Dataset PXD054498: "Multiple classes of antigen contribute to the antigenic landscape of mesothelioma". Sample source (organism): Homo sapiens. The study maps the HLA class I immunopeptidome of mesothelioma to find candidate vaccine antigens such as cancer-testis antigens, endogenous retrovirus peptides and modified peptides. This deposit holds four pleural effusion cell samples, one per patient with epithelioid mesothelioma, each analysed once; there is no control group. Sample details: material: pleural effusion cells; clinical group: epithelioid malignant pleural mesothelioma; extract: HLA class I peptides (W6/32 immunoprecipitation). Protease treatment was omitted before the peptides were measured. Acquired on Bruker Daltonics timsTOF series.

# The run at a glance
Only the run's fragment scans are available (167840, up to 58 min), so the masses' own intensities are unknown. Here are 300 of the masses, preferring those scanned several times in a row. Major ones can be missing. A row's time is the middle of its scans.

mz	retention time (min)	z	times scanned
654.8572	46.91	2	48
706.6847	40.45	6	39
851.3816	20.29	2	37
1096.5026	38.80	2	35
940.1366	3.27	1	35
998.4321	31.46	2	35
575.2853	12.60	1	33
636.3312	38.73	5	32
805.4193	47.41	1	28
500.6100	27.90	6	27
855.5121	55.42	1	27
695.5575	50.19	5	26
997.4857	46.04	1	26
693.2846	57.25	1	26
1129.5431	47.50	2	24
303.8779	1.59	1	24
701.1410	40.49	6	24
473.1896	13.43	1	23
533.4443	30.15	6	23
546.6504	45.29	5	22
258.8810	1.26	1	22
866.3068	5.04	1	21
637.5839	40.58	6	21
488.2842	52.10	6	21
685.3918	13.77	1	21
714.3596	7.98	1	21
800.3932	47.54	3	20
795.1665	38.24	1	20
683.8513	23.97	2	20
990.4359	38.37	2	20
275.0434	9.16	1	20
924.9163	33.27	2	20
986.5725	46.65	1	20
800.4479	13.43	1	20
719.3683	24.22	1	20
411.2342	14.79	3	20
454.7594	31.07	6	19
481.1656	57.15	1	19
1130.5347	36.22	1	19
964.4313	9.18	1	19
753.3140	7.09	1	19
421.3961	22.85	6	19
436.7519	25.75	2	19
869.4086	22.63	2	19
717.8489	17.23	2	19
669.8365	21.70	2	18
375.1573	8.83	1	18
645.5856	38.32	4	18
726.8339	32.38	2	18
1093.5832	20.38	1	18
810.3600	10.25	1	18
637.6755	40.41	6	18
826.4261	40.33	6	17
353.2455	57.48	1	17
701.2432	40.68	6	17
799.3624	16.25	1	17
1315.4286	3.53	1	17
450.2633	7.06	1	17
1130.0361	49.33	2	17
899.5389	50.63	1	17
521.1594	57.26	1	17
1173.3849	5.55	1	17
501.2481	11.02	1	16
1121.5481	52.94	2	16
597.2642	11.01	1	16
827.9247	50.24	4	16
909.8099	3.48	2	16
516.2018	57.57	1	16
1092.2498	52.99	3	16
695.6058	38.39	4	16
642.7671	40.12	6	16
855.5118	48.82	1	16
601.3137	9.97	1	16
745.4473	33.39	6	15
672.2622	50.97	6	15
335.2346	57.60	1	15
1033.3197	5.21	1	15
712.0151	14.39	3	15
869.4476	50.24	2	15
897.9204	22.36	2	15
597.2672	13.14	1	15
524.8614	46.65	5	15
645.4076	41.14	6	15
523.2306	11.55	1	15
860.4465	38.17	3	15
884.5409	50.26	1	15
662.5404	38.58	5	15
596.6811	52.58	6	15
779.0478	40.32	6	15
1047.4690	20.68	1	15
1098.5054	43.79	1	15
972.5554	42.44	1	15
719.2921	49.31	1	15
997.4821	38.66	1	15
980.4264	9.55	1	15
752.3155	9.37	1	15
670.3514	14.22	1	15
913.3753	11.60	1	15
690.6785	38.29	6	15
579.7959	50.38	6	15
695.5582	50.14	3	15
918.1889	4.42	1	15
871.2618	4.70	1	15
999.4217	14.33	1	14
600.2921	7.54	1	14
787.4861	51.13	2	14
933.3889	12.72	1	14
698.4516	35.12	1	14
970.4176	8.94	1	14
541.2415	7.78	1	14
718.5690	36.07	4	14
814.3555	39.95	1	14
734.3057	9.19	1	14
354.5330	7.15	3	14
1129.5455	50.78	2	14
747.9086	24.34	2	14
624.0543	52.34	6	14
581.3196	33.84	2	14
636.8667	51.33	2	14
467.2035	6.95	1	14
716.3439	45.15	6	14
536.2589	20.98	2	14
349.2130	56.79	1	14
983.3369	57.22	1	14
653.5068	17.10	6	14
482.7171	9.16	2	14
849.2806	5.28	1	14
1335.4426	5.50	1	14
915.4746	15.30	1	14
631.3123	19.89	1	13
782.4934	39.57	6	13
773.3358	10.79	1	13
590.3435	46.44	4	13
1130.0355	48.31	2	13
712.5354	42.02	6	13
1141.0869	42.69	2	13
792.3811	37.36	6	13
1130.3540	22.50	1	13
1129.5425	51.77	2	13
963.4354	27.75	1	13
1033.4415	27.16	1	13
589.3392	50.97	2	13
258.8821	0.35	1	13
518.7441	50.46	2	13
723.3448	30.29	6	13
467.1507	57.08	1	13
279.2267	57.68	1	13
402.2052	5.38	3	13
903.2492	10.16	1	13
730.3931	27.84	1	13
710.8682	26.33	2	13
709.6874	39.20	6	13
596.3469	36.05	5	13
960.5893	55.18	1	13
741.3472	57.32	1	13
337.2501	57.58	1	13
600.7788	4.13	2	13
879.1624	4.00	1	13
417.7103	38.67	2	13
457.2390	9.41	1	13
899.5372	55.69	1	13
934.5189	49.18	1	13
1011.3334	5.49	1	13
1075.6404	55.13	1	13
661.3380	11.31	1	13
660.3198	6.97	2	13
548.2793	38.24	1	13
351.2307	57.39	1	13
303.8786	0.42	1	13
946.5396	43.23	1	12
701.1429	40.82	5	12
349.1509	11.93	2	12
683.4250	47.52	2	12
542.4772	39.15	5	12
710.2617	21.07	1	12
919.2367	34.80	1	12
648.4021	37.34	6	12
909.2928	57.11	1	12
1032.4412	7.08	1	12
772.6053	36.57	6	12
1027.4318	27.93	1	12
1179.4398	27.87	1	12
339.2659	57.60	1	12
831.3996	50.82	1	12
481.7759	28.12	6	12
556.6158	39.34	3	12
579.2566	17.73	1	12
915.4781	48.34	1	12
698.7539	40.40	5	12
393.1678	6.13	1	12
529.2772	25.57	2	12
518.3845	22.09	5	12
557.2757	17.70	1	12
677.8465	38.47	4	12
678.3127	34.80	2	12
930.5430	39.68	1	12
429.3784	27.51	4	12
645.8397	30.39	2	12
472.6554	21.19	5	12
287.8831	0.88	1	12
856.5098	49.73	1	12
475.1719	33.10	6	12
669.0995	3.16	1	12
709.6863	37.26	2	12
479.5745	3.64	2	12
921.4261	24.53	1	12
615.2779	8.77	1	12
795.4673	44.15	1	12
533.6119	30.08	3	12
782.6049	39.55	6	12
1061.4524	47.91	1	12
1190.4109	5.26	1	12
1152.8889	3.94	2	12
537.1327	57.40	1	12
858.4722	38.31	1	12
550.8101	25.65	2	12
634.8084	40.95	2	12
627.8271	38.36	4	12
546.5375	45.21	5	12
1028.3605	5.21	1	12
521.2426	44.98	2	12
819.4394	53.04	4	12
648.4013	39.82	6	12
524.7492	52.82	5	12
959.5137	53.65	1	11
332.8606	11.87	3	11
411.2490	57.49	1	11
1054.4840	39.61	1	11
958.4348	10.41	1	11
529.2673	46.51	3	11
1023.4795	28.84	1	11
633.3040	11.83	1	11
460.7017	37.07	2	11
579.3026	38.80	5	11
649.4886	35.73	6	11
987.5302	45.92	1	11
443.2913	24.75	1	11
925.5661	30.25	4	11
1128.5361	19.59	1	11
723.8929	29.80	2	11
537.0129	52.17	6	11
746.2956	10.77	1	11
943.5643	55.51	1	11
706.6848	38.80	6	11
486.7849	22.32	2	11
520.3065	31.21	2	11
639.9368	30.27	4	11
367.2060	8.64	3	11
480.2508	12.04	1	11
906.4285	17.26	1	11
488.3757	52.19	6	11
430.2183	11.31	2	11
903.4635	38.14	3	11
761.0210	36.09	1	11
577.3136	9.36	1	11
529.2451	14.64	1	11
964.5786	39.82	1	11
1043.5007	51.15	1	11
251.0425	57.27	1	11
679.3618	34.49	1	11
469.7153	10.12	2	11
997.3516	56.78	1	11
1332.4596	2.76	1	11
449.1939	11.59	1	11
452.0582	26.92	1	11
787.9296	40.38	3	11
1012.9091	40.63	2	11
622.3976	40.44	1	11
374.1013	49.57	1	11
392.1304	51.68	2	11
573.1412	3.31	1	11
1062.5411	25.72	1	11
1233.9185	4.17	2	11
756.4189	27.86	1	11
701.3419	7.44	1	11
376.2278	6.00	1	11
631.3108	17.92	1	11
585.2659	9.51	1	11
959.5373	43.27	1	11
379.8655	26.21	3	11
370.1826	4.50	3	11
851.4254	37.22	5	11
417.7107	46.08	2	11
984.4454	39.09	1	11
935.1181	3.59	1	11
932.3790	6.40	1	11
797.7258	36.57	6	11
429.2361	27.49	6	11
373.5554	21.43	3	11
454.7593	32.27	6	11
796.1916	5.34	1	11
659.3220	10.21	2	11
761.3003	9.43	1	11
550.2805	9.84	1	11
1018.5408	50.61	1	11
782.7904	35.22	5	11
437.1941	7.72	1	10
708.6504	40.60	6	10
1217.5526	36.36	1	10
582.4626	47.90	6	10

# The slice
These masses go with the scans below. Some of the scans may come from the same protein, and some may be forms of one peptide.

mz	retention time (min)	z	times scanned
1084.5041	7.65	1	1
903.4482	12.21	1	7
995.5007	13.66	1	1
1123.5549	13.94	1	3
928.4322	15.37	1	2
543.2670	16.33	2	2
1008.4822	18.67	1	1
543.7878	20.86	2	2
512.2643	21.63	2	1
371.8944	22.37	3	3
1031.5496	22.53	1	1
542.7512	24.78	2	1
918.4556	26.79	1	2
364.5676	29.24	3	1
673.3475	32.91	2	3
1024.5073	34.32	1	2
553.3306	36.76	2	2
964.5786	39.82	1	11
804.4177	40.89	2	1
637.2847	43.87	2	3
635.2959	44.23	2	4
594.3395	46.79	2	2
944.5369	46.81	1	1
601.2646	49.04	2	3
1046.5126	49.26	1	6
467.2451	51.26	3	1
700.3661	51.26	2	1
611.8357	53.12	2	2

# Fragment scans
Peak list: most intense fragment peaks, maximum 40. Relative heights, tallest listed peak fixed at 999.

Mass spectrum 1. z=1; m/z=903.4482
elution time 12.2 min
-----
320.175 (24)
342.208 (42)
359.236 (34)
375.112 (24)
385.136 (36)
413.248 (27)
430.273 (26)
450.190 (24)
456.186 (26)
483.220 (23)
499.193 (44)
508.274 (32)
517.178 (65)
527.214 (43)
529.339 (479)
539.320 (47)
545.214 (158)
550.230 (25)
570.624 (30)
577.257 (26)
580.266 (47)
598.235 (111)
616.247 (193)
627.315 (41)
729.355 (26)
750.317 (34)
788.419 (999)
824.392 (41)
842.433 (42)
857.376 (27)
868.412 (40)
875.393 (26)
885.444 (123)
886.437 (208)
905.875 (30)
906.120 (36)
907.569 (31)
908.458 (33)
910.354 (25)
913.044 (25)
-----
Top hit: DSGDVAALR (confidence 99%)
Source protein: Signal transducer and activator of transcription 3 (STAT3, P40763)
Explained peaks: 359.236 y3 | 430.273 y4 | 529.339 y5 | 788.419 y8 | 375.112 b4 | 545.214 b6 | 616.247 b7 | 413.248 y4-NH3 | 598.235 b7-H2O | 885.444 prec-H2O

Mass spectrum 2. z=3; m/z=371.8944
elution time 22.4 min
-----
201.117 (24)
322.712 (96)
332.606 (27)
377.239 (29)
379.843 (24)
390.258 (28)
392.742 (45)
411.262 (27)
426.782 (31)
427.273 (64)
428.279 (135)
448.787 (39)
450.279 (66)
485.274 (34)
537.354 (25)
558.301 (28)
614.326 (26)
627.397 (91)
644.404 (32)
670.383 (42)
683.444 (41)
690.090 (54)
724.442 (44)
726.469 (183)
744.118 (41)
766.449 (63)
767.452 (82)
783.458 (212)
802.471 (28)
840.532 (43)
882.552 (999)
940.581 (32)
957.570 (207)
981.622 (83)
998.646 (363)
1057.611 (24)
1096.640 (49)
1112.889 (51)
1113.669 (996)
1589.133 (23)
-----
Top hit: DVVRSLLRR (confidence 99%)
Source protein: Protein fem-1 homolog A (FEM1A, Q9BSK4)
Explained peaks: 644.404 y5 | 322.712 y5++ | 450.279 y7++ | 998.646 y8 | 670.383 b6 | 783.458 b7 | 427.273 y3-NH3 | 627.397 y5-NH3 | 882.552 y7-NH3 | 981.622 y8-NH3 | 766.449 b7-NH3 | 1113.669 prec | 201.117 int(SL)

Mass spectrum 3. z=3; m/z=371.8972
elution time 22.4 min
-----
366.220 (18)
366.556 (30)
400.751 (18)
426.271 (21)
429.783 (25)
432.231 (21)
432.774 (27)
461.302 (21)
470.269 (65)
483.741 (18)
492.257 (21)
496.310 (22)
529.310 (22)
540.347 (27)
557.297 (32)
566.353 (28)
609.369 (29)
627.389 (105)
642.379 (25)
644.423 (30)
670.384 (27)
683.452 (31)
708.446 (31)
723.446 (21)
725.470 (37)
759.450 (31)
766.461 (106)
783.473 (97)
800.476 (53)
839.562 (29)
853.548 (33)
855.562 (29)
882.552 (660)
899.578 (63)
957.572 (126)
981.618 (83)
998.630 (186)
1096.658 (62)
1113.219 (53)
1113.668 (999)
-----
The same precursor as scan 2 and at about the same time. Recurring here: scan 2's b6, b7 and y8.
Top hit: DVVRSLLRR (confidence 99%)
Source protein: Protein fem-1 homolog A (FEM1A, Q9BSK4)
Explained peaks: 644.423 y5 | 400.751 y6++ | 899.578 y7 | 998.630 y8 | 470.269 b4 | 557.297 b5 | 670.384 b6 | 783.473 b7 | 540.347 y4-NH3 | 627.389 y5-NH3 | 882.552 y7-NH3 | 981.618 y8-NH3 | 766.461 b7-NH3 | 529.310 a5 | 642.379 a6 | 366.220 prec-NH3+++ | 1113.668 prec

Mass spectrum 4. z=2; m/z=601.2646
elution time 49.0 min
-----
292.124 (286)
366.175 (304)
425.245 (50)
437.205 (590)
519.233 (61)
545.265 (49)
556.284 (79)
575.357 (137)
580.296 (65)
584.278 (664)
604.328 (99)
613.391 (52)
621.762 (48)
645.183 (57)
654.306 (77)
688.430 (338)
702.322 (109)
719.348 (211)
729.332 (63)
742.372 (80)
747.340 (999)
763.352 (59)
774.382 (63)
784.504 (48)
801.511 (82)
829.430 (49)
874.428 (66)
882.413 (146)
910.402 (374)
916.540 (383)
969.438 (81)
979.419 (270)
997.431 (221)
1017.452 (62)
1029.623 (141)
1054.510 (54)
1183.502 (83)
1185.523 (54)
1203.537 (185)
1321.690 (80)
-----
Top hit: DLHAFYYSW (confidence 99%)
Source protein: Glycoprotein endo-alpha-1,2-mannosidase-like protein (MANEAL, Q5VSG8)
Explained peaks: 292.124 y2 | 366.175 b3 | 437.205 b4 | 584.278 b5 | 747.340 b6 | 910.402 b7 | 997.431 b8 | 729.332 b6-H2O | 979.419 b8-H2O | 556.284 a5 | 719.348 a6 | 882.413 a7 | 969.438 a8 | 519.233 int(HAFY)
Probable co-eluting peptide: TAIDILTTVVR, charge 2, m/z 601.36; its peaks: 688.430 y6 | 801.511 y7 | 916.540 y8 | 1029.623 y9

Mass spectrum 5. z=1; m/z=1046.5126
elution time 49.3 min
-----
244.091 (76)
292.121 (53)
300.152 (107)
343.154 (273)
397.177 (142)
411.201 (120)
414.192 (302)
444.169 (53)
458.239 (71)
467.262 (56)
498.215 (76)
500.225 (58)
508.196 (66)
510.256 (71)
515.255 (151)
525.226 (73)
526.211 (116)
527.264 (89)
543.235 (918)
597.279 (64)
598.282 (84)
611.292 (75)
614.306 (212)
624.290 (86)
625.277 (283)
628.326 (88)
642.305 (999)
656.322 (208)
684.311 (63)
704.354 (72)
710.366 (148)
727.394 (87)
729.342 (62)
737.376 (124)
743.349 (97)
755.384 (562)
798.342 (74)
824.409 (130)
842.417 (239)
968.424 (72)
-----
Top hit: DQVAEVLSW (confidence 99%)
Source protein: Signal transducer and activator of transcription 3 (STAT3, P40763)
Explained peaks: 292.121 y2 | 704.354 y6 | 244.091 b2 | 343.154 b3 | 414.192 b4 | 543.235 b5 | 642.305 b6 | 755.384 b7 | 842.417 b8 | 397.177 b4-NH3 | 525.226 b5-H2O | 526.211 b5-NH3 | 624.290 b6-H2O | 625.277 b6-NH3 | 737.376 b7-H2O | 824.409 b8-H2O | 614.306 a6 | 727.394 a7 | 300.152 int(VAE)

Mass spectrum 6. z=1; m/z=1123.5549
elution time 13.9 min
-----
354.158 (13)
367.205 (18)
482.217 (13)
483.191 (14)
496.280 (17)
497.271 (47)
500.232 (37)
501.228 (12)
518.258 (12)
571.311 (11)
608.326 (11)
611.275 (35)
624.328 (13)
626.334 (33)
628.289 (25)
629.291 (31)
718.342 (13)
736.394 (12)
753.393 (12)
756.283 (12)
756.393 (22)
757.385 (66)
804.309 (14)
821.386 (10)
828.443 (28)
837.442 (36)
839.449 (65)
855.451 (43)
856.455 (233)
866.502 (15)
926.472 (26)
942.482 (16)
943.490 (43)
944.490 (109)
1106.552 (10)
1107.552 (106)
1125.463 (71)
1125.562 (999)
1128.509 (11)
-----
Top hit: EELQQKVSY (confidence 90%)
Source protein: Signal transducer and activator of transcription 3 (STAT3, P40763)
Explained peaks: 624.328 y5 | 500.232 b4 | 628.289 b5 | 855.451 b7 | 942.482 b8 | 482.217 b4-H2O | 837.442 b7-H2O | 501.228 b4 M+1

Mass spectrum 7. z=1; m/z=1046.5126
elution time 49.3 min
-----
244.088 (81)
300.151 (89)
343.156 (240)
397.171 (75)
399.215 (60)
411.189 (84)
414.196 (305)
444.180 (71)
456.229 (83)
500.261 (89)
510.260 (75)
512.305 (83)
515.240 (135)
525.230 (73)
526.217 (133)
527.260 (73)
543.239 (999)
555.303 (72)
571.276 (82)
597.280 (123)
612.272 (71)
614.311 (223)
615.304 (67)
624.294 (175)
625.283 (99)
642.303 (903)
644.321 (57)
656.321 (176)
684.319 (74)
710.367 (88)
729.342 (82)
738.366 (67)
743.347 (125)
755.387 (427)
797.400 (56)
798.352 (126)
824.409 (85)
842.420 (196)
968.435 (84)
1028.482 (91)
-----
The same precursor as scan 5 and at about the same time. Recurring here: that scan's b2, b3, b4, b5, b6, b7 and b8.
Top hit: DQVAEVLSW (confidence 99%)
Source protein: Signal transducer and activator of transcription 3 (STAT3, P40763)
Explained peaks: 244.088 b2 | 343.156 b3 | 414.196 b4 | 543.239 b5 | 642.303 b6 | 755.387 b7 | 842.420 b8 | 615.304 y5-H2O | 397.171 b4-NH3 | 525.230 b5-H2O | 526.217 b5-NH3 | 624.294 b6-H2O | 625.283 b6-NH3 | 738.366 b7-NH3 | 824.409 b8-H2O | 515.240 a5 | 614.311 a6 | 1028.482 prec-H2O | 300.151 int(VAE) | 399.215 int(VAEV)

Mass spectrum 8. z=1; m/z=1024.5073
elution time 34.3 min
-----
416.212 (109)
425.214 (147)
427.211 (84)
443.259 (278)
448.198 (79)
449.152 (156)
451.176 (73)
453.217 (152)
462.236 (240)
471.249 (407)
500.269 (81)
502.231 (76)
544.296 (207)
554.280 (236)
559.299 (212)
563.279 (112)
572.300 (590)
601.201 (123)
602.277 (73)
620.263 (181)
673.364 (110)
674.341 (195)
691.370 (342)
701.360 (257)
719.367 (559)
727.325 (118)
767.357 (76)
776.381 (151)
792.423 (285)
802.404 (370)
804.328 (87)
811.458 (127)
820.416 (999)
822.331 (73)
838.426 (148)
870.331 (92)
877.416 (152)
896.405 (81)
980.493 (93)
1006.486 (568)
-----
Top hit: KEGGVTFTW (confidence 99%)
Source protein: Signal transducer and activator of transcription 3 (STAT3, P40763)
Explained peaks: 453.217 y3 | 767.357 y7 | 896.405 y8 | 471.249 b5 | 572.300 b6 | 719.367 b7 | 820.416 b8 | 554.280 b6-H2O | 701.360 b7-H2O | 802.404 b8-H2O | 443.259 a5 | 691.370 a7 | 792.423 a8 | 1006.486 prec-H2O

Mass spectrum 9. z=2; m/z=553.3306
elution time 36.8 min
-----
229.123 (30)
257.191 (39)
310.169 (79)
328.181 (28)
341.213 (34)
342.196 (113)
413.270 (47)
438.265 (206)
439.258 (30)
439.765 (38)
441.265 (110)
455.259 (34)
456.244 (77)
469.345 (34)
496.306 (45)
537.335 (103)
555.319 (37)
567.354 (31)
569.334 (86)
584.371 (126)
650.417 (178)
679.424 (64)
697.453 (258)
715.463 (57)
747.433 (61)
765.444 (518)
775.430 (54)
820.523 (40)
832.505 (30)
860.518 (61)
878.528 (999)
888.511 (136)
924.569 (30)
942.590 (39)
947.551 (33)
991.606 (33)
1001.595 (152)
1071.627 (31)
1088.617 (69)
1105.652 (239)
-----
Top hit: NIIDLVKKY (confidence 99%)
Source protein: Signal transducer and activator of transcription 3 (STAT3, P40763)
Explained peaks: 310.169 y2 | 438.265 y3 | 537.335 y4 | 650.417 y5 | 765.444 y6 | 878.528 y7 | 439.765 y7++ | 991.606 y8 | 496.306 y8++ | 341.213 b3 | 456.244 b4 | 569.334 b5 | 924.569 b8 | 747.433 y6-H2O | 860.518 y7-H2O | 1105.652 prec | 257.191 int(KK) | 328.181 int(DLV) | 342.196 int(IID) | 441.265 int(IDLV) | 469.345 int(LVKK)

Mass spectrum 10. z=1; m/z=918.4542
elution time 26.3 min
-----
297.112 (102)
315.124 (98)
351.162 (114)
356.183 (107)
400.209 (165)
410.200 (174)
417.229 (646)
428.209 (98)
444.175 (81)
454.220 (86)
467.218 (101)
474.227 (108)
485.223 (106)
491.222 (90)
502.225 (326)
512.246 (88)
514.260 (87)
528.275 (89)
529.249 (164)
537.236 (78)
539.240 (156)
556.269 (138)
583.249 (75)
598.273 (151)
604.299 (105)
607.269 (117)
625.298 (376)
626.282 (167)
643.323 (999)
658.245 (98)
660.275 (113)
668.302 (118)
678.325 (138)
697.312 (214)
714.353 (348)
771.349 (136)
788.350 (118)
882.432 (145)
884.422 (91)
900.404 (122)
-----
Top hit: FGAPEPSTI (confidence 90%)
Source protein: La-related protein 1 (LARP1, Q6PKG0)
Explained peaks: 417.229 y4 | 643.323 y6 | 714.353 y7 | 502.225 b5 | 528.275 y5-H2O | 625.298 y6-H2O | 668.302 b7-H2O

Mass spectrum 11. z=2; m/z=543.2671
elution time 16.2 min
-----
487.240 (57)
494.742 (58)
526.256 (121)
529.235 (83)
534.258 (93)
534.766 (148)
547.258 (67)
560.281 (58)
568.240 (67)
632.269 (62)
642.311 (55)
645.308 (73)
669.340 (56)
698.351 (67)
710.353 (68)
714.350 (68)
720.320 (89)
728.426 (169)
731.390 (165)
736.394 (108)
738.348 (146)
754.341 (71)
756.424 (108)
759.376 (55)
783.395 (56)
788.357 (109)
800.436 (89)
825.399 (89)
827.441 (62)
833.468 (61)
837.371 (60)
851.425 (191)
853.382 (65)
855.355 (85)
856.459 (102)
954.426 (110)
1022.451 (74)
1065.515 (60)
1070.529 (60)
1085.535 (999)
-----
Top hit: PHDPLHQEL (confidence 99%)
Source protein: RING finger protein 44 (RNF44, Q7L0R7)
Explained peaks: 526.256 y4 | 736.394 y6 | 851.425 y7 | 494.742 y8++ | 560.281 b5 | 825.399 b7 | 954.426 b8 | 534.258 prec-H2O++ | 534.766 prec-NH3++ | 1085.535 prec

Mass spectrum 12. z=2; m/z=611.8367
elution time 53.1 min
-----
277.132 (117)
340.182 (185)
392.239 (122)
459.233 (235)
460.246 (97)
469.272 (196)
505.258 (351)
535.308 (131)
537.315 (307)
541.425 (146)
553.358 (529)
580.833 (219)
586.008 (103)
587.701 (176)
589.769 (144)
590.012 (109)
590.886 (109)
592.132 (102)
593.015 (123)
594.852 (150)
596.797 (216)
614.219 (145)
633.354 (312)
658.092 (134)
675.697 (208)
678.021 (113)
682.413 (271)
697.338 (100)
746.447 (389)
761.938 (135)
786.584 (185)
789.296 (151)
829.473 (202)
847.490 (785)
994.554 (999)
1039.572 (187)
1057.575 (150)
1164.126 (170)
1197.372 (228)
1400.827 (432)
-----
Top hit: EVFTLKPLEF (confidence 99%)
Source protein: HLA class II histocompatibility antigen, DM alpha chain (HLA-DMA, P28067)
Explained peaks: 505.258 y4 | 633.354 y5 | 746.447 y6 | 847.490 y7 | 994.554 y8 | 1057.575 b9 | 829.473 y7-H2O | 459.233 b4-H2O | 1039.572 b9-H2O | 340.182 int(PLE)

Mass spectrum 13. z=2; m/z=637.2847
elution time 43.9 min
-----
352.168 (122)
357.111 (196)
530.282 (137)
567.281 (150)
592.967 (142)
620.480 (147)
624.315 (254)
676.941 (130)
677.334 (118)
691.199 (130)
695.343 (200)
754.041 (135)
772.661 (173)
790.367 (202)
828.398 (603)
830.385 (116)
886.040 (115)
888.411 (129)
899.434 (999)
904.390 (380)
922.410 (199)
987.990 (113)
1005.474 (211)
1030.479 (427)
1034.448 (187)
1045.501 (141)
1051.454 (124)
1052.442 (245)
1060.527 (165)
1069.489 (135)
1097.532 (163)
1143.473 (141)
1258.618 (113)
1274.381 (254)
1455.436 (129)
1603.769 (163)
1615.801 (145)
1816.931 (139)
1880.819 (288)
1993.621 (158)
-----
Top hit: ENMAGKGFSFW (confidence 99%)
Source protein: Signal transducer and activator of transcription 3 (STAT3, P40763)
Explained peaks: 352.168 y2 | 828.398 y7 | 899.434 y8 | 1030.479 y9 | 922.410 b9 | 1069.489 b10 | 357.111 b3-H2O | 904.390 b9-H2O | 1051.454 b10-H2O | 1052.442 b10-NH3

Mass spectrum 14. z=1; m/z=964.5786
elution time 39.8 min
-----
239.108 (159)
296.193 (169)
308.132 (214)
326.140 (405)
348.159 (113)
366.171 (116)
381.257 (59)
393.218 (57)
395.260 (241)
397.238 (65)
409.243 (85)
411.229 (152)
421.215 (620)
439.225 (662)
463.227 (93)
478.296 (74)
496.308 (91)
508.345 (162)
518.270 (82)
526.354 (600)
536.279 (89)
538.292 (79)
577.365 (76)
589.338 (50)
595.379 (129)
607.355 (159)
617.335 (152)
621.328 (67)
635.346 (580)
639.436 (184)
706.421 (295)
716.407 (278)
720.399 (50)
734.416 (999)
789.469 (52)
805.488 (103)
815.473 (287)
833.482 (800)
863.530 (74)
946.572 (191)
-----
Top hit: THSLPVVVI (confidence 99%)
Source protein: Signal transducer and activator of transcription 3 (STAT3, P40763)
Explained peaks: 526.354 y5 | 639.436 y6 | 863.530 y8 | 239.108 b2 | 326.140 b3 | 439.225 b4 | 536.279 b5 | 635.346 b6 | 734.416 b7 | 833.482 b8 | 421.215 b4-H2O | 518.270 b5-H2O | 617.335 b6-H2O | 716.407 b7-H2O | 815.473 b8-H2O | 411.229 a4 | 607.355 a6 | 706.421 a7 | 805.488 a8 | 946.572 prec-H2O | 296.193 int(PVV) | 395.260 int(PVVV) | 397.238 int(SLPV)

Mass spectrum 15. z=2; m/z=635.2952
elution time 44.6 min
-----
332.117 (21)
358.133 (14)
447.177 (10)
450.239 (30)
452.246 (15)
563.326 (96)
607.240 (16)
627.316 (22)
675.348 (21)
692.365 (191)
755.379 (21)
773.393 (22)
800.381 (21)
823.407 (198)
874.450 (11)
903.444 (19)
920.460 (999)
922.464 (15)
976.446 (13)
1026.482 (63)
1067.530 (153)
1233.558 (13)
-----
Top hit: DSFPMELRQF (confidence 99%)
Source protein: Signal transducer and activator of transcription 3 (STAT3, P40763)
Explained peaks: 450.239 y3 | 563.326 y4 | 692.365 y5 | 823.407 y6 | 920.460 y7 | 1067.530 y8 | 447.177 b4 | 976.446 b8 | 675.348 y5-NH3 | 903.444 y7-NH3 | 332.117 b3-H2O | 627.316 int(PMELR) | 755.379 int(PMELRQ)

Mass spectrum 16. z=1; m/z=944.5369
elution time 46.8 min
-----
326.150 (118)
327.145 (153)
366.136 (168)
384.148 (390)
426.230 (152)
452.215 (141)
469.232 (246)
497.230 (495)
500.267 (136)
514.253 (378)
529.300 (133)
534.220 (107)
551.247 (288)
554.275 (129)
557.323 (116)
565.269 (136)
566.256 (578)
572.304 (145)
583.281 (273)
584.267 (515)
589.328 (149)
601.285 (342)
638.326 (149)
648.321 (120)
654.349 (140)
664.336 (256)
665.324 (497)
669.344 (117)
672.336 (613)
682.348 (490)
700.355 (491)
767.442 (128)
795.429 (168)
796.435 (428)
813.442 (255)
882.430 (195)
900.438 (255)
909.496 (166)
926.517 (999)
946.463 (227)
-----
Top hit: QQSGLSVLL (confidence 90%); else KAGEQSVLL (confidence 10%)
Another sequence also explains some of the peaks.
Source protein: Phosphatidylinositol-3,5-bisphosphate 3-phosphatase MTMR3 (MTMR3, Q13615)
Explained peaks for the leading candidate: 514.253 b5 | 601.285 b6 | 700.355 b7 | 813.442 b8 | 384.148 b4-NH3 | 497.230 b5-NH3 | 583.281 b6-H2O | 584.267 b6-NH3 | 682.348 b7-H2O | 795.429 b8-H2O | 796.435 b8-NH3 | 926.517 prec-H2O

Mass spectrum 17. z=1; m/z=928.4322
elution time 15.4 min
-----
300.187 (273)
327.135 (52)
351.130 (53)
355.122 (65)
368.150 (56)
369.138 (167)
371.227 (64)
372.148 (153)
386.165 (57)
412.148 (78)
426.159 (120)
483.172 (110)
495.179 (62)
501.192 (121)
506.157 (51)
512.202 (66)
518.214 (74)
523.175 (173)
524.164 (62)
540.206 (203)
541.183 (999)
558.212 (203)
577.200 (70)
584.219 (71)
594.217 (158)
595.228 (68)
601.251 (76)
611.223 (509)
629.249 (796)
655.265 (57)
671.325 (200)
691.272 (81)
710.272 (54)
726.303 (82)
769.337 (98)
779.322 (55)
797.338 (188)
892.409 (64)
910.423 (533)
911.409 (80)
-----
Top hit: QEQGDAPAI (confidence 99%)
Source protein: HLA class II histocompatibility antigen, DM alpha chain (HLA-DMA, P28067)
Explained peaks: 300.187 y3 | 371.227 y4 | 386.165 b3 | 558.212 b5 | 629.249 b6 | 726.303 b7 | 797.338 b8 | 426.159 b4-NH3 | 540.206 b5-H2O | 541.183 b5-NH3 | 779.322 b8-H2O | 601.251 a6 | 769.337 a8 | 910.423 prec-H2O | 911.409 prec-NH3 | 372.148 int(QGDA)

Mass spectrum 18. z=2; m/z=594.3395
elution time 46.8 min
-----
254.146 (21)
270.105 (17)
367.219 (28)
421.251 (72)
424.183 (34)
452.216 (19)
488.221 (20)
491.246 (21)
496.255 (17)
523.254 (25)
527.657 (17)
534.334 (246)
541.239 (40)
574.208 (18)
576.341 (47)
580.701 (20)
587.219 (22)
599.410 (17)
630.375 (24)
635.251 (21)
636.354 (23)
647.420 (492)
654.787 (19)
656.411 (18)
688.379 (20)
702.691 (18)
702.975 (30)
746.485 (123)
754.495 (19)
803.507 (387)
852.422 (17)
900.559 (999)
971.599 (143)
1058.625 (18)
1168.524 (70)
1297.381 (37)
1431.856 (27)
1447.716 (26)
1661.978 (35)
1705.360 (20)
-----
Top hit: ESAPGVLIVRF (confidence 99%)
Source protein: Zinc finger protein 892 (ZNF892, A0A087WUV0)
Explained peaks: 421.251 y3 | 534.334 y4 | 647.420 y5 | 746.485 y6 | 803.507 y7 | 900.559 y8 | 971.599 y9 | 1058.625 y10 | 270.105 b3-H2O | 424.183 b5-H2O | 254.146 int(PGV)

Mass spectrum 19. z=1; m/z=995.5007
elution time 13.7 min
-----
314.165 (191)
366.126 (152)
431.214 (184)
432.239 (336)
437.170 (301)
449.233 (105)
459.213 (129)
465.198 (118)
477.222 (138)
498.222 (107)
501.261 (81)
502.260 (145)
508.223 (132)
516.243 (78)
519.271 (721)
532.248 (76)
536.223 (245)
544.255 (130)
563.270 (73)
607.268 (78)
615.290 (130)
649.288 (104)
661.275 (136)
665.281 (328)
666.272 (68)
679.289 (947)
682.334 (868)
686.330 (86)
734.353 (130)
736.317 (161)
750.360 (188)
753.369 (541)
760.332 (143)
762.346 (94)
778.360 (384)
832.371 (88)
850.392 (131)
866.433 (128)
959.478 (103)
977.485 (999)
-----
Top hit: EIAYSDVAK (confidence 99%)
Source protein: Chloride intracellular channel protein 4 (CLIC4, Q9Y696)
Explained peaks: 432.239 y4 | 519.271 y5 | 682.334 y6 | 753.369 y7 | 866.433 y8 | 314.165 b3 | 477.222 b4 | 679.289 b6 | 778.360 b7 | 501.261 y5-H2O | 502.260 y5-NH3 | 736.317 y7-NH3 | 459.213 b4-H2O | 661.275 b6-H2O | 760.332 b7-H2O | 449.233 a4 | 750.360 a7 | 977.485 prec-H2O | 366.126 int(YSD) | 465.198 int(YSDV)

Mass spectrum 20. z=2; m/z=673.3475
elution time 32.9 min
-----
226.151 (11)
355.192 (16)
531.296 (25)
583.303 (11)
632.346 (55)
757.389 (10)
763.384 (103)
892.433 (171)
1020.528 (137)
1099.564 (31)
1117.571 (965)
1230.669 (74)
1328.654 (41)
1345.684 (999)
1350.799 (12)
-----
Top hit: DIPKEMTGIWR (confidence 99%)
Source protein: Chloride intracellular channel protein 4 (CLIC4, Q9Y696)
Explained peaks: 531.296 y4 | 632.346 y5 | 763.384 y6 | 892.433 y7 | 1020.528 y8 | 1117.571 y9 | 1230.669 y10 | 583.303 b5 | 1099.564 y9-H2O | 1345.684 prec | 226.151 int(PK) | 355.192 int(PKE)

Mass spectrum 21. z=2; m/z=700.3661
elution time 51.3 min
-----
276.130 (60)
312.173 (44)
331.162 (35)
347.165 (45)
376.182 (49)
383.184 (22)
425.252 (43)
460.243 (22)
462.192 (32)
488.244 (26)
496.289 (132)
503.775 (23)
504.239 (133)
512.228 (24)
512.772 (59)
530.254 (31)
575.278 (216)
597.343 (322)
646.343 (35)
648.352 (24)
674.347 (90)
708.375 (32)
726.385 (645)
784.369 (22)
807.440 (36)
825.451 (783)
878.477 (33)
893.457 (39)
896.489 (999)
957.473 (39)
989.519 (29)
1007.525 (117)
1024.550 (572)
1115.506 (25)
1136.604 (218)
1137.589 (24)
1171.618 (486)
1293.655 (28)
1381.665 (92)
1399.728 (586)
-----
Top hit: DIFQAVETAIHR (confidence 99%)
Source protein: Docking protein 1 (DOK1, Q99704)
Explained peaks: 312.173 y2 | 425.252 y3 | 496.289 y4 | 597.343 y5 | 726.385 y6 | 825.451 y7 | 896.489 y8 | 1024.550 y9 | 512.772 y9++ | 1171.618 y10 | 376.182 b3 | 504.239 b4 | 575.278 b5 | 674.347 b6 | 708.375 y6-H2O | 807.440 y7-H2O | 878.477 y8-H2O | 1007.525 y9-NH3 | 503.775 y9-H2O++ | 957.473 b9-H2O | 646.343 a6 | 1399.728 prec | 276.130 int(FQ) | 347.165 int(FQA)

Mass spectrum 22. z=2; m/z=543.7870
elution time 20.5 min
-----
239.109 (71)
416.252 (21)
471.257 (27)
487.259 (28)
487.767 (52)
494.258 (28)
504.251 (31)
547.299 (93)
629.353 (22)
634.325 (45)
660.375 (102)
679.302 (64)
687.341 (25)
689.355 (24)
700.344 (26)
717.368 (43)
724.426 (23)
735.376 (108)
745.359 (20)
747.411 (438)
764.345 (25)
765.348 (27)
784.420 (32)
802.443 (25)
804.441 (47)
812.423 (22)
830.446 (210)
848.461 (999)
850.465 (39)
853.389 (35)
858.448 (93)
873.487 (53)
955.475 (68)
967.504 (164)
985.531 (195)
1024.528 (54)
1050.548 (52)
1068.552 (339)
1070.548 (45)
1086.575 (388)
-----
Top hit: THTSLMQRL (confidence 99%)
Source protein: E3 ubiquitin-protein ligase UBR5 (UBR5, O95071)
Explained peaks: 416.252 y3 | 547.299 y4 | 660.375 y5 | 747.411 y6 | 848.461 y7 | 985.531 y8 | 239.109 b2 | 955.475 b8 | 830.446 y7-H2O | 967.504 y8-H2O | 1086.575 prec

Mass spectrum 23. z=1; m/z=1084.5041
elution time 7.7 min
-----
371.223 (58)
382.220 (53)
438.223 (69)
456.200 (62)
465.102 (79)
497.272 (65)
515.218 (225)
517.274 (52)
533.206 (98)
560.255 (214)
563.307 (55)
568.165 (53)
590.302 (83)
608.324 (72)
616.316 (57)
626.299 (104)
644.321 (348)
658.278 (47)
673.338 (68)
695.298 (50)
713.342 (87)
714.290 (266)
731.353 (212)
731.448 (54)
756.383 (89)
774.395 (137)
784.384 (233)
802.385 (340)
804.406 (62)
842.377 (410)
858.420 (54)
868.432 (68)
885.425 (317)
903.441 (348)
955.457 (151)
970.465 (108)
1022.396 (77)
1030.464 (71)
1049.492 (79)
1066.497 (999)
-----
Top hit: EIKGSESATY (confidence 99%)
Source protein: La-related protein 1 (LARP1, Q6PKG0)
Explained peaks: 714.290 y7 | 842.377 y8 | 955.457 y9 | 371.223 b3 | 644.321 b6 | 731.353 b7 | 802.385 b8 | 903.441 b9 | 497.272 b5-H2O | 626.299 b6-H2O | 713.342 b7-H2O | 784.384 b8-H2O | 885.425 b9-H2O | 616.316 a6 | 774.395 a8 | 1066.497 prec-H2O

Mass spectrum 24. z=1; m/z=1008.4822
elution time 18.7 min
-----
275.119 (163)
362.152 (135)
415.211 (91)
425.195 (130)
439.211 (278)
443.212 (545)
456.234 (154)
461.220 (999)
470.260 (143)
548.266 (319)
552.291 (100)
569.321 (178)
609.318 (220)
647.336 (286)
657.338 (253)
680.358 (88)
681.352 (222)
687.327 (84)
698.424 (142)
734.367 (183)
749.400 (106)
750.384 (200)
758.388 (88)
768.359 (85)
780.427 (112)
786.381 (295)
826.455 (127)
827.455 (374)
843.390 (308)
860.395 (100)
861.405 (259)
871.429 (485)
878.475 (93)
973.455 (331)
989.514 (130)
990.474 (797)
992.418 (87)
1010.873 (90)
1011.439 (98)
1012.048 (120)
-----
Top hit: HHSVPVEGF (confidence 99%)
Source protein: HLA class II histocompatibility antigen, DM alpha chain (HLA-DMA, P28067)
Explained peaks: 548.266 y5 | 647.336 y6 | 734.367 y7 | 871.429 y8 | 275.119 b2 | 362.152 b3 | 461.220 b4 | 657.338 b6 | 786.381 b7 | 843.390 b8 | 443.212 b4-H2O | 768.359 b7-H2O | 758.388 a7 | 990.474 prec-H2O
Probable co-eluting peptide: EVVAGIKEY, charge 1, m/z 1007.54; its peaks: 439.211 y3 | 456.234 b5 | 552.291 y4 | 569.321 b6 | 609.318 y5 | 680.358 y6 | 826.455 b8

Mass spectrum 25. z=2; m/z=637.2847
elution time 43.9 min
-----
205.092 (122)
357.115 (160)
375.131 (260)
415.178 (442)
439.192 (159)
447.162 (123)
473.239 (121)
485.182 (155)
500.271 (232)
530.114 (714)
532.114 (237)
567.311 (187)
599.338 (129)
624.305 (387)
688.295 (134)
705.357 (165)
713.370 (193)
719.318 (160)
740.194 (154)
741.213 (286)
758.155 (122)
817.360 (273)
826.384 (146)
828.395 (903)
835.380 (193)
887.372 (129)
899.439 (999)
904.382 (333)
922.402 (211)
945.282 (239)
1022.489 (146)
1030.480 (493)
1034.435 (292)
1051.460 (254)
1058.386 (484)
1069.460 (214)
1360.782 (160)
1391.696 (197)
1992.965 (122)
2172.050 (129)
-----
Same precursor as scan 13 and at about the same time. Recurring here: scan 13's b9, y7, y8 and y9.
Top hit: ENMAGKGFSFW (confidence 99%)
Source protein: Signal transducer and activator of transcription 3 (STAT3, P40763)
Explained peaks: 205.092 y1 | 439.192 y3 | 828.395 y7 | 899.439 y8 | 1030.480 y9 | 375.131 b3 | 688.295 b7 | 835.380 b8 | 922.402 b9 | 1069.460 b10 | 357.115 b3-H2O | 485.182 b5-H2O | 817.360 b8-H2O | 904.382 b9-H2O | 1051.460 b10-H2O

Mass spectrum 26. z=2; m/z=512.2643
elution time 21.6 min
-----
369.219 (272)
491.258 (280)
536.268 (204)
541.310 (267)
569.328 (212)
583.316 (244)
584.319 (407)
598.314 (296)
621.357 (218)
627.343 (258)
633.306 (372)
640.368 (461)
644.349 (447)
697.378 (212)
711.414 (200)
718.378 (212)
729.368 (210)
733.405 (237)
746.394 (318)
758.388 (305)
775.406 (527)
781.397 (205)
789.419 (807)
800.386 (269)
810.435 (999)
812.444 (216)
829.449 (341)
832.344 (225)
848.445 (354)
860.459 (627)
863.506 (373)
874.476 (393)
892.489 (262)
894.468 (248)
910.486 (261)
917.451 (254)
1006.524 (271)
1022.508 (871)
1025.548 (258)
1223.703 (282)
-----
Top hit: YAANLKNVM (confidence 99%)
Source protein: E3 ubiquitin-protein ligase UBR5 (UBR5, O95071)
Explained peaks: 491.258 y4 | 718.378 y6 | 789.419 y7 | 860.459 y8 | 775.406 b7 | 874.476 b8 | 644.349 b6-NH3 | 758.388 b7-NH3

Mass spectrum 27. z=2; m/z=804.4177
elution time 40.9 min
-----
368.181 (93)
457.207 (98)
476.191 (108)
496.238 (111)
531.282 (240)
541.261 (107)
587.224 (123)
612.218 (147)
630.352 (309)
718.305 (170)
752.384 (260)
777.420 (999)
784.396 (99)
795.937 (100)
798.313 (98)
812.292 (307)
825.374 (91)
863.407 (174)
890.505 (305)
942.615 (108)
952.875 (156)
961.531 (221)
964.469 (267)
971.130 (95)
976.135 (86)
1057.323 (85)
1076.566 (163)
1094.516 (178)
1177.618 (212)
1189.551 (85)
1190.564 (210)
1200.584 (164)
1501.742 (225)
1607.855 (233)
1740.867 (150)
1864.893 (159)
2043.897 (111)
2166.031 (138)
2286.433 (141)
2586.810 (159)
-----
Top hit: EISTTDAIFVQRDL (confidence 99%)
Source protein: Plasminogen activator inhibitor 1 (SERPINE1, P05121)
Explained peaks: 531.282 y4 | 630.352 y5 | 777.420 y6 | 890.505 y7 | 961.531 y8 | 1076.566 y9 | 1177.618 y10 | 718.305 b7

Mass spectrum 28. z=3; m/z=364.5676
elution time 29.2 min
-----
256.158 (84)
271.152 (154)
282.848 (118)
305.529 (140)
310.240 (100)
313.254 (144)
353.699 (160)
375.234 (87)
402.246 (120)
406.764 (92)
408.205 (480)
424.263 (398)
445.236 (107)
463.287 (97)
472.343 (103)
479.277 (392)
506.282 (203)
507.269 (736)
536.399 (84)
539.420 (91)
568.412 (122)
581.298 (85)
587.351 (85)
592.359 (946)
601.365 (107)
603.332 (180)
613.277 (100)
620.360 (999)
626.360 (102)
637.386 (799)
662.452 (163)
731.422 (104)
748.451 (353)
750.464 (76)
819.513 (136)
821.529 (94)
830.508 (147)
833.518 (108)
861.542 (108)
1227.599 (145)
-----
Top hit: NRHVIKVLL (confidence 99%)
Source protein: E3 ubiquitin-protein ligase UBR5 (UBR5, O95071)
Explained peaks: 472.343 y4 | 821.529 y7 | 271.152 b2 | 408.205 b3 | 507.269 b4 | 620.360 b5 | 748.451 b6 | 424.263 b7++ | 568.412 y5-NH3 | 603.332 b5-NH3 | 731.422 b6-NH3 | 830.508 b7-NH3 | 479.277 a4 | 592.359 a5

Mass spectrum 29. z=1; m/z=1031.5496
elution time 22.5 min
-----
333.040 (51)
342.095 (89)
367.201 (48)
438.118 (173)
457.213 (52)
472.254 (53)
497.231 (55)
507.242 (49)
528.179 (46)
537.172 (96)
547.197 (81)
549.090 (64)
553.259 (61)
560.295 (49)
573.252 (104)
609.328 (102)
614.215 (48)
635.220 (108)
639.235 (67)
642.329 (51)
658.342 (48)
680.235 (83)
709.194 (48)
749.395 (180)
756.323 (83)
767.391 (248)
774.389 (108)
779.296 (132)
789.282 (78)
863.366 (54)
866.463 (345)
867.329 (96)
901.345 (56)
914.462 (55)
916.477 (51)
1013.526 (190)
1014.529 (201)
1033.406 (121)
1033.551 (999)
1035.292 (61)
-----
Top hit: KESHATLVF (confidence 98%)
Source protein: Signal transducer and activator of transcription 3 (STAT3, P40763)
Explained peaks: 774.389 y7 | 553.259 b5 | 767.391 b7 | 866.463 b8 | 749.395 b7-H2O | 1013.526 prec-H2O | 1014.529 prec-NH3

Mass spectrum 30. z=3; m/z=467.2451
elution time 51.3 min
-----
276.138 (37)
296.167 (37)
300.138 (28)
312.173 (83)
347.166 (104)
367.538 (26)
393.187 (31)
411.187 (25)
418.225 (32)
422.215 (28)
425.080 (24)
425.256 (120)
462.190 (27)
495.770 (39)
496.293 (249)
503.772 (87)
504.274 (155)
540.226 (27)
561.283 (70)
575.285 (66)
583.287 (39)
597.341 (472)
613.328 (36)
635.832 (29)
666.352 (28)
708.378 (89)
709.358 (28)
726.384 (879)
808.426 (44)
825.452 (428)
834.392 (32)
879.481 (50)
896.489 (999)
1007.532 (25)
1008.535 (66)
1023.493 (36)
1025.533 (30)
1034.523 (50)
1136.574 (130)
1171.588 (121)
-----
Same neutral mass as scan 21, at another charge and at about the same time. The peaks in common include that scan's b5, y2, y3, y4, y5, y6, y7 and y8.
Top hit: DIFQAVETAIHR (confidence 99%)
Source protein: Docking protein 1 (DOK1, Q99704)
Explained peaks: 312.173 y2 | 425.256 y3 | 496.293 y4 | 597.341 y5 | 726.384 y6 | 825.452 y7 | 896.489 y8 | 1171.588 y10 | 575.285 b5 | 708.378 y6-H2O | 709.358 y6-NH3 | 808.426 y7-NH3 | 879.481 y8-NH3 | 1007.532 y9-NH3 | 503.772 y9-H2O++ | 504.274 y9-NH3++ | 347.166 int(FQA)

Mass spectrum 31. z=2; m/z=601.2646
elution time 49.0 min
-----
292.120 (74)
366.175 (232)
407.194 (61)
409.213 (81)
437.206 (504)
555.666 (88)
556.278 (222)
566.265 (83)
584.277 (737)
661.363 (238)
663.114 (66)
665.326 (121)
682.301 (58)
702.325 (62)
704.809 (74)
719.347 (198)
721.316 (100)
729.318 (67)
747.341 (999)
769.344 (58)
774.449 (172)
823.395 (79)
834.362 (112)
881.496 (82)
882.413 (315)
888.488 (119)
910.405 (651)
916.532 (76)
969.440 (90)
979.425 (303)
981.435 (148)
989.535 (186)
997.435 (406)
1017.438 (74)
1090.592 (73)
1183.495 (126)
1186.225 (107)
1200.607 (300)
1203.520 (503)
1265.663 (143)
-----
The same precursor as scan 4 and at about the same time. The peaks in common include scan 4's b3, b4, b5, b6, b7 and b8.
Top hit: DLHAFYYSW (confidence 99%)
Source protein: Glycoprotein endo-alpha-1,2-mannosidase-like protein (MANEAL, Q5VSG8)
Explained peaks: 366.175 b3 | 437.206 b4 | 584.277 b5 | 747.341 b6 | 910.405 b7 | 997.435 b8 | 566.265 b5-H2O | 979.425 b8-H2O | 409.213 a4 | 556.278 a5 | 719.347 a6 | 882.413 a7 | 969.440 a8

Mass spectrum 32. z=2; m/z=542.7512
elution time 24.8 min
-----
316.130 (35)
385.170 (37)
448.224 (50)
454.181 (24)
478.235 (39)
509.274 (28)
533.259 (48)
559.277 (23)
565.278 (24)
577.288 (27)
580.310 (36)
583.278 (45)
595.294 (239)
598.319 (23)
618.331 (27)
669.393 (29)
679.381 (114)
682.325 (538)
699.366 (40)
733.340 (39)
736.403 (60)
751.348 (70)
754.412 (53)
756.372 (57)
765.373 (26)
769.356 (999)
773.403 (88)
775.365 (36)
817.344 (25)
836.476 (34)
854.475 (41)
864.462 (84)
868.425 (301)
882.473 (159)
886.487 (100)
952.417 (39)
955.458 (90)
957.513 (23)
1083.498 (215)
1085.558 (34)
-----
Top hit: ESVSSFRSW (confidence 99%)
Source protein: Phosphatidylinositol-3,5-bisphosphate 3-phosphatase MTMR3 (MTMR3, Q13615)
Explained peaks: 448.224 y3 | 595.294 y4 | 682.325 y5 | 769.356 y6 | 868.425 y7 | 955.458 y8 | 478.235 y8++ | 577.288 y4-H2O | 751.348 y6-H2O | 775.365 b7-H2O

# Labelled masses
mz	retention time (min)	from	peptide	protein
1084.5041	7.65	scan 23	EIKGSESATY	LARP1
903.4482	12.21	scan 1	DSGDVAALR	STAT3
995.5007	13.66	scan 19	EIAYSDVAK	CLIC4
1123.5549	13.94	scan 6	EELQQKVSY	STAT3
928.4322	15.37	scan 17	QEQGDAPAI	HLA-DMA
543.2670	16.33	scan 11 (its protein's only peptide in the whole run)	PHDPLHQEL	RNF44 (rests on one peptide)
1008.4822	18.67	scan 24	HHSVPVEGF	HLA-DMA
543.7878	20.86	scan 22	THTSLMQRL	UBR5
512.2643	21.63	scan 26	YAANLKNVM	UBR5
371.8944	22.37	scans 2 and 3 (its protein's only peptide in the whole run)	DVVRSLLRR	FEM1A (rests on one peptide)
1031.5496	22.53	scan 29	KESHATLVF	STAT3
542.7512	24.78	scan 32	ESVSSFRSW	MTMR3
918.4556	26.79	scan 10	FGAPEPSTI	LARP1
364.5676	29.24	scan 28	NRHVIKVLL	UBR5
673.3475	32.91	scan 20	DIPKEMTGIWR	CLIC4
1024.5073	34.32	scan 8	KEGGVTFTW	STAT3
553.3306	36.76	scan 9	NIIDLVKKY	STAT3
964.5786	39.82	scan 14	THSLPVVVI	STAT3
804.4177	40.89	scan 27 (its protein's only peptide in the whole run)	EISTTDAIFVQRDL	SERPINE1 (rests on one peptide)
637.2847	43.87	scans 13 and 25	ENMAGKGFSFW	STAT3
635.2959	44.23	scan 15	DSFPMELRQF	STAT3
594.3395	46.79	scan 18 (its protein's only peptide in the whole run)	ESAPGVLIVRF	ZNF892 (rests on one peptide)
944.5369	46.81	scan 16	QQSGLSVLL	MTMR3
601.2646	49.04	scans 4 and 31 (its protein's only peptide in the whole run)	DLHAFYYSW	MANEAL (rests on one peptide)
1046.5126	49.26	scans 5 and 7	DQVAEVLSW	STAT3
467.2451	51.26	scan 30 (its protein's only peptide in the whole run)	DIFQAVETAIHR	DOK1 (rests on one peptide)
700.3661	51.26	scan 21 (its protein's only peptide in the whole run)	DIFQAVETAIHR	DOK1 (rests on one peptide)
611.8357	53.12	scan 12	EVFTLKPLEF	HLA-DMA

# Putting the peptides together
- Scans 1, 5, 6, 7, 8, 9, 13, 14, 15, 25 and 29: 9 peptides of Signal transducer and activator of transcription 3 (STAT3, P40763). These scans cover residues 24-33, 49-57, 285-293, 371-379, 456-464, 502-510, 552-562, 567-575 and 615-623 of its 770 residues.
- Scans 10 and 23: 2 peptides of La-related protein 1 (LARP1, Q6PKG0). These scans cover residues 287-296 and 755-763 of its 1096 residues.
- Scans 12, 17 and 24: 3 peptides of HLA class II histocompatibility antigen, DM alpha chain (HLA-DMA, P28067). These scans cover residues 90-98, 130-139 and 163-171 of its 261 residues.
- Scans 16 and 32: 2 peptides of Phosphatidylinositol-3,5-bisphosphate 3-phosphatase MTMR3 (MTMR3, Q13615). These scans cover residues 207-215 and 768-776 of its 1198 residues.
- Scans 19 and 20: 2 peptides of Chloride intracellular channel protein 4 (CLIC4, Q9Y696). These scans cover residues 209-219 and 241-249 of its 253 residues.
- Scans 22, 26 and 28: 3 peptides of E3 ubiquitin-protein ligase UBR5 (UBR5, O95071). These scans cover residues 2104-2112, 2322-2330 and 2551-2559 of its 2799 residues.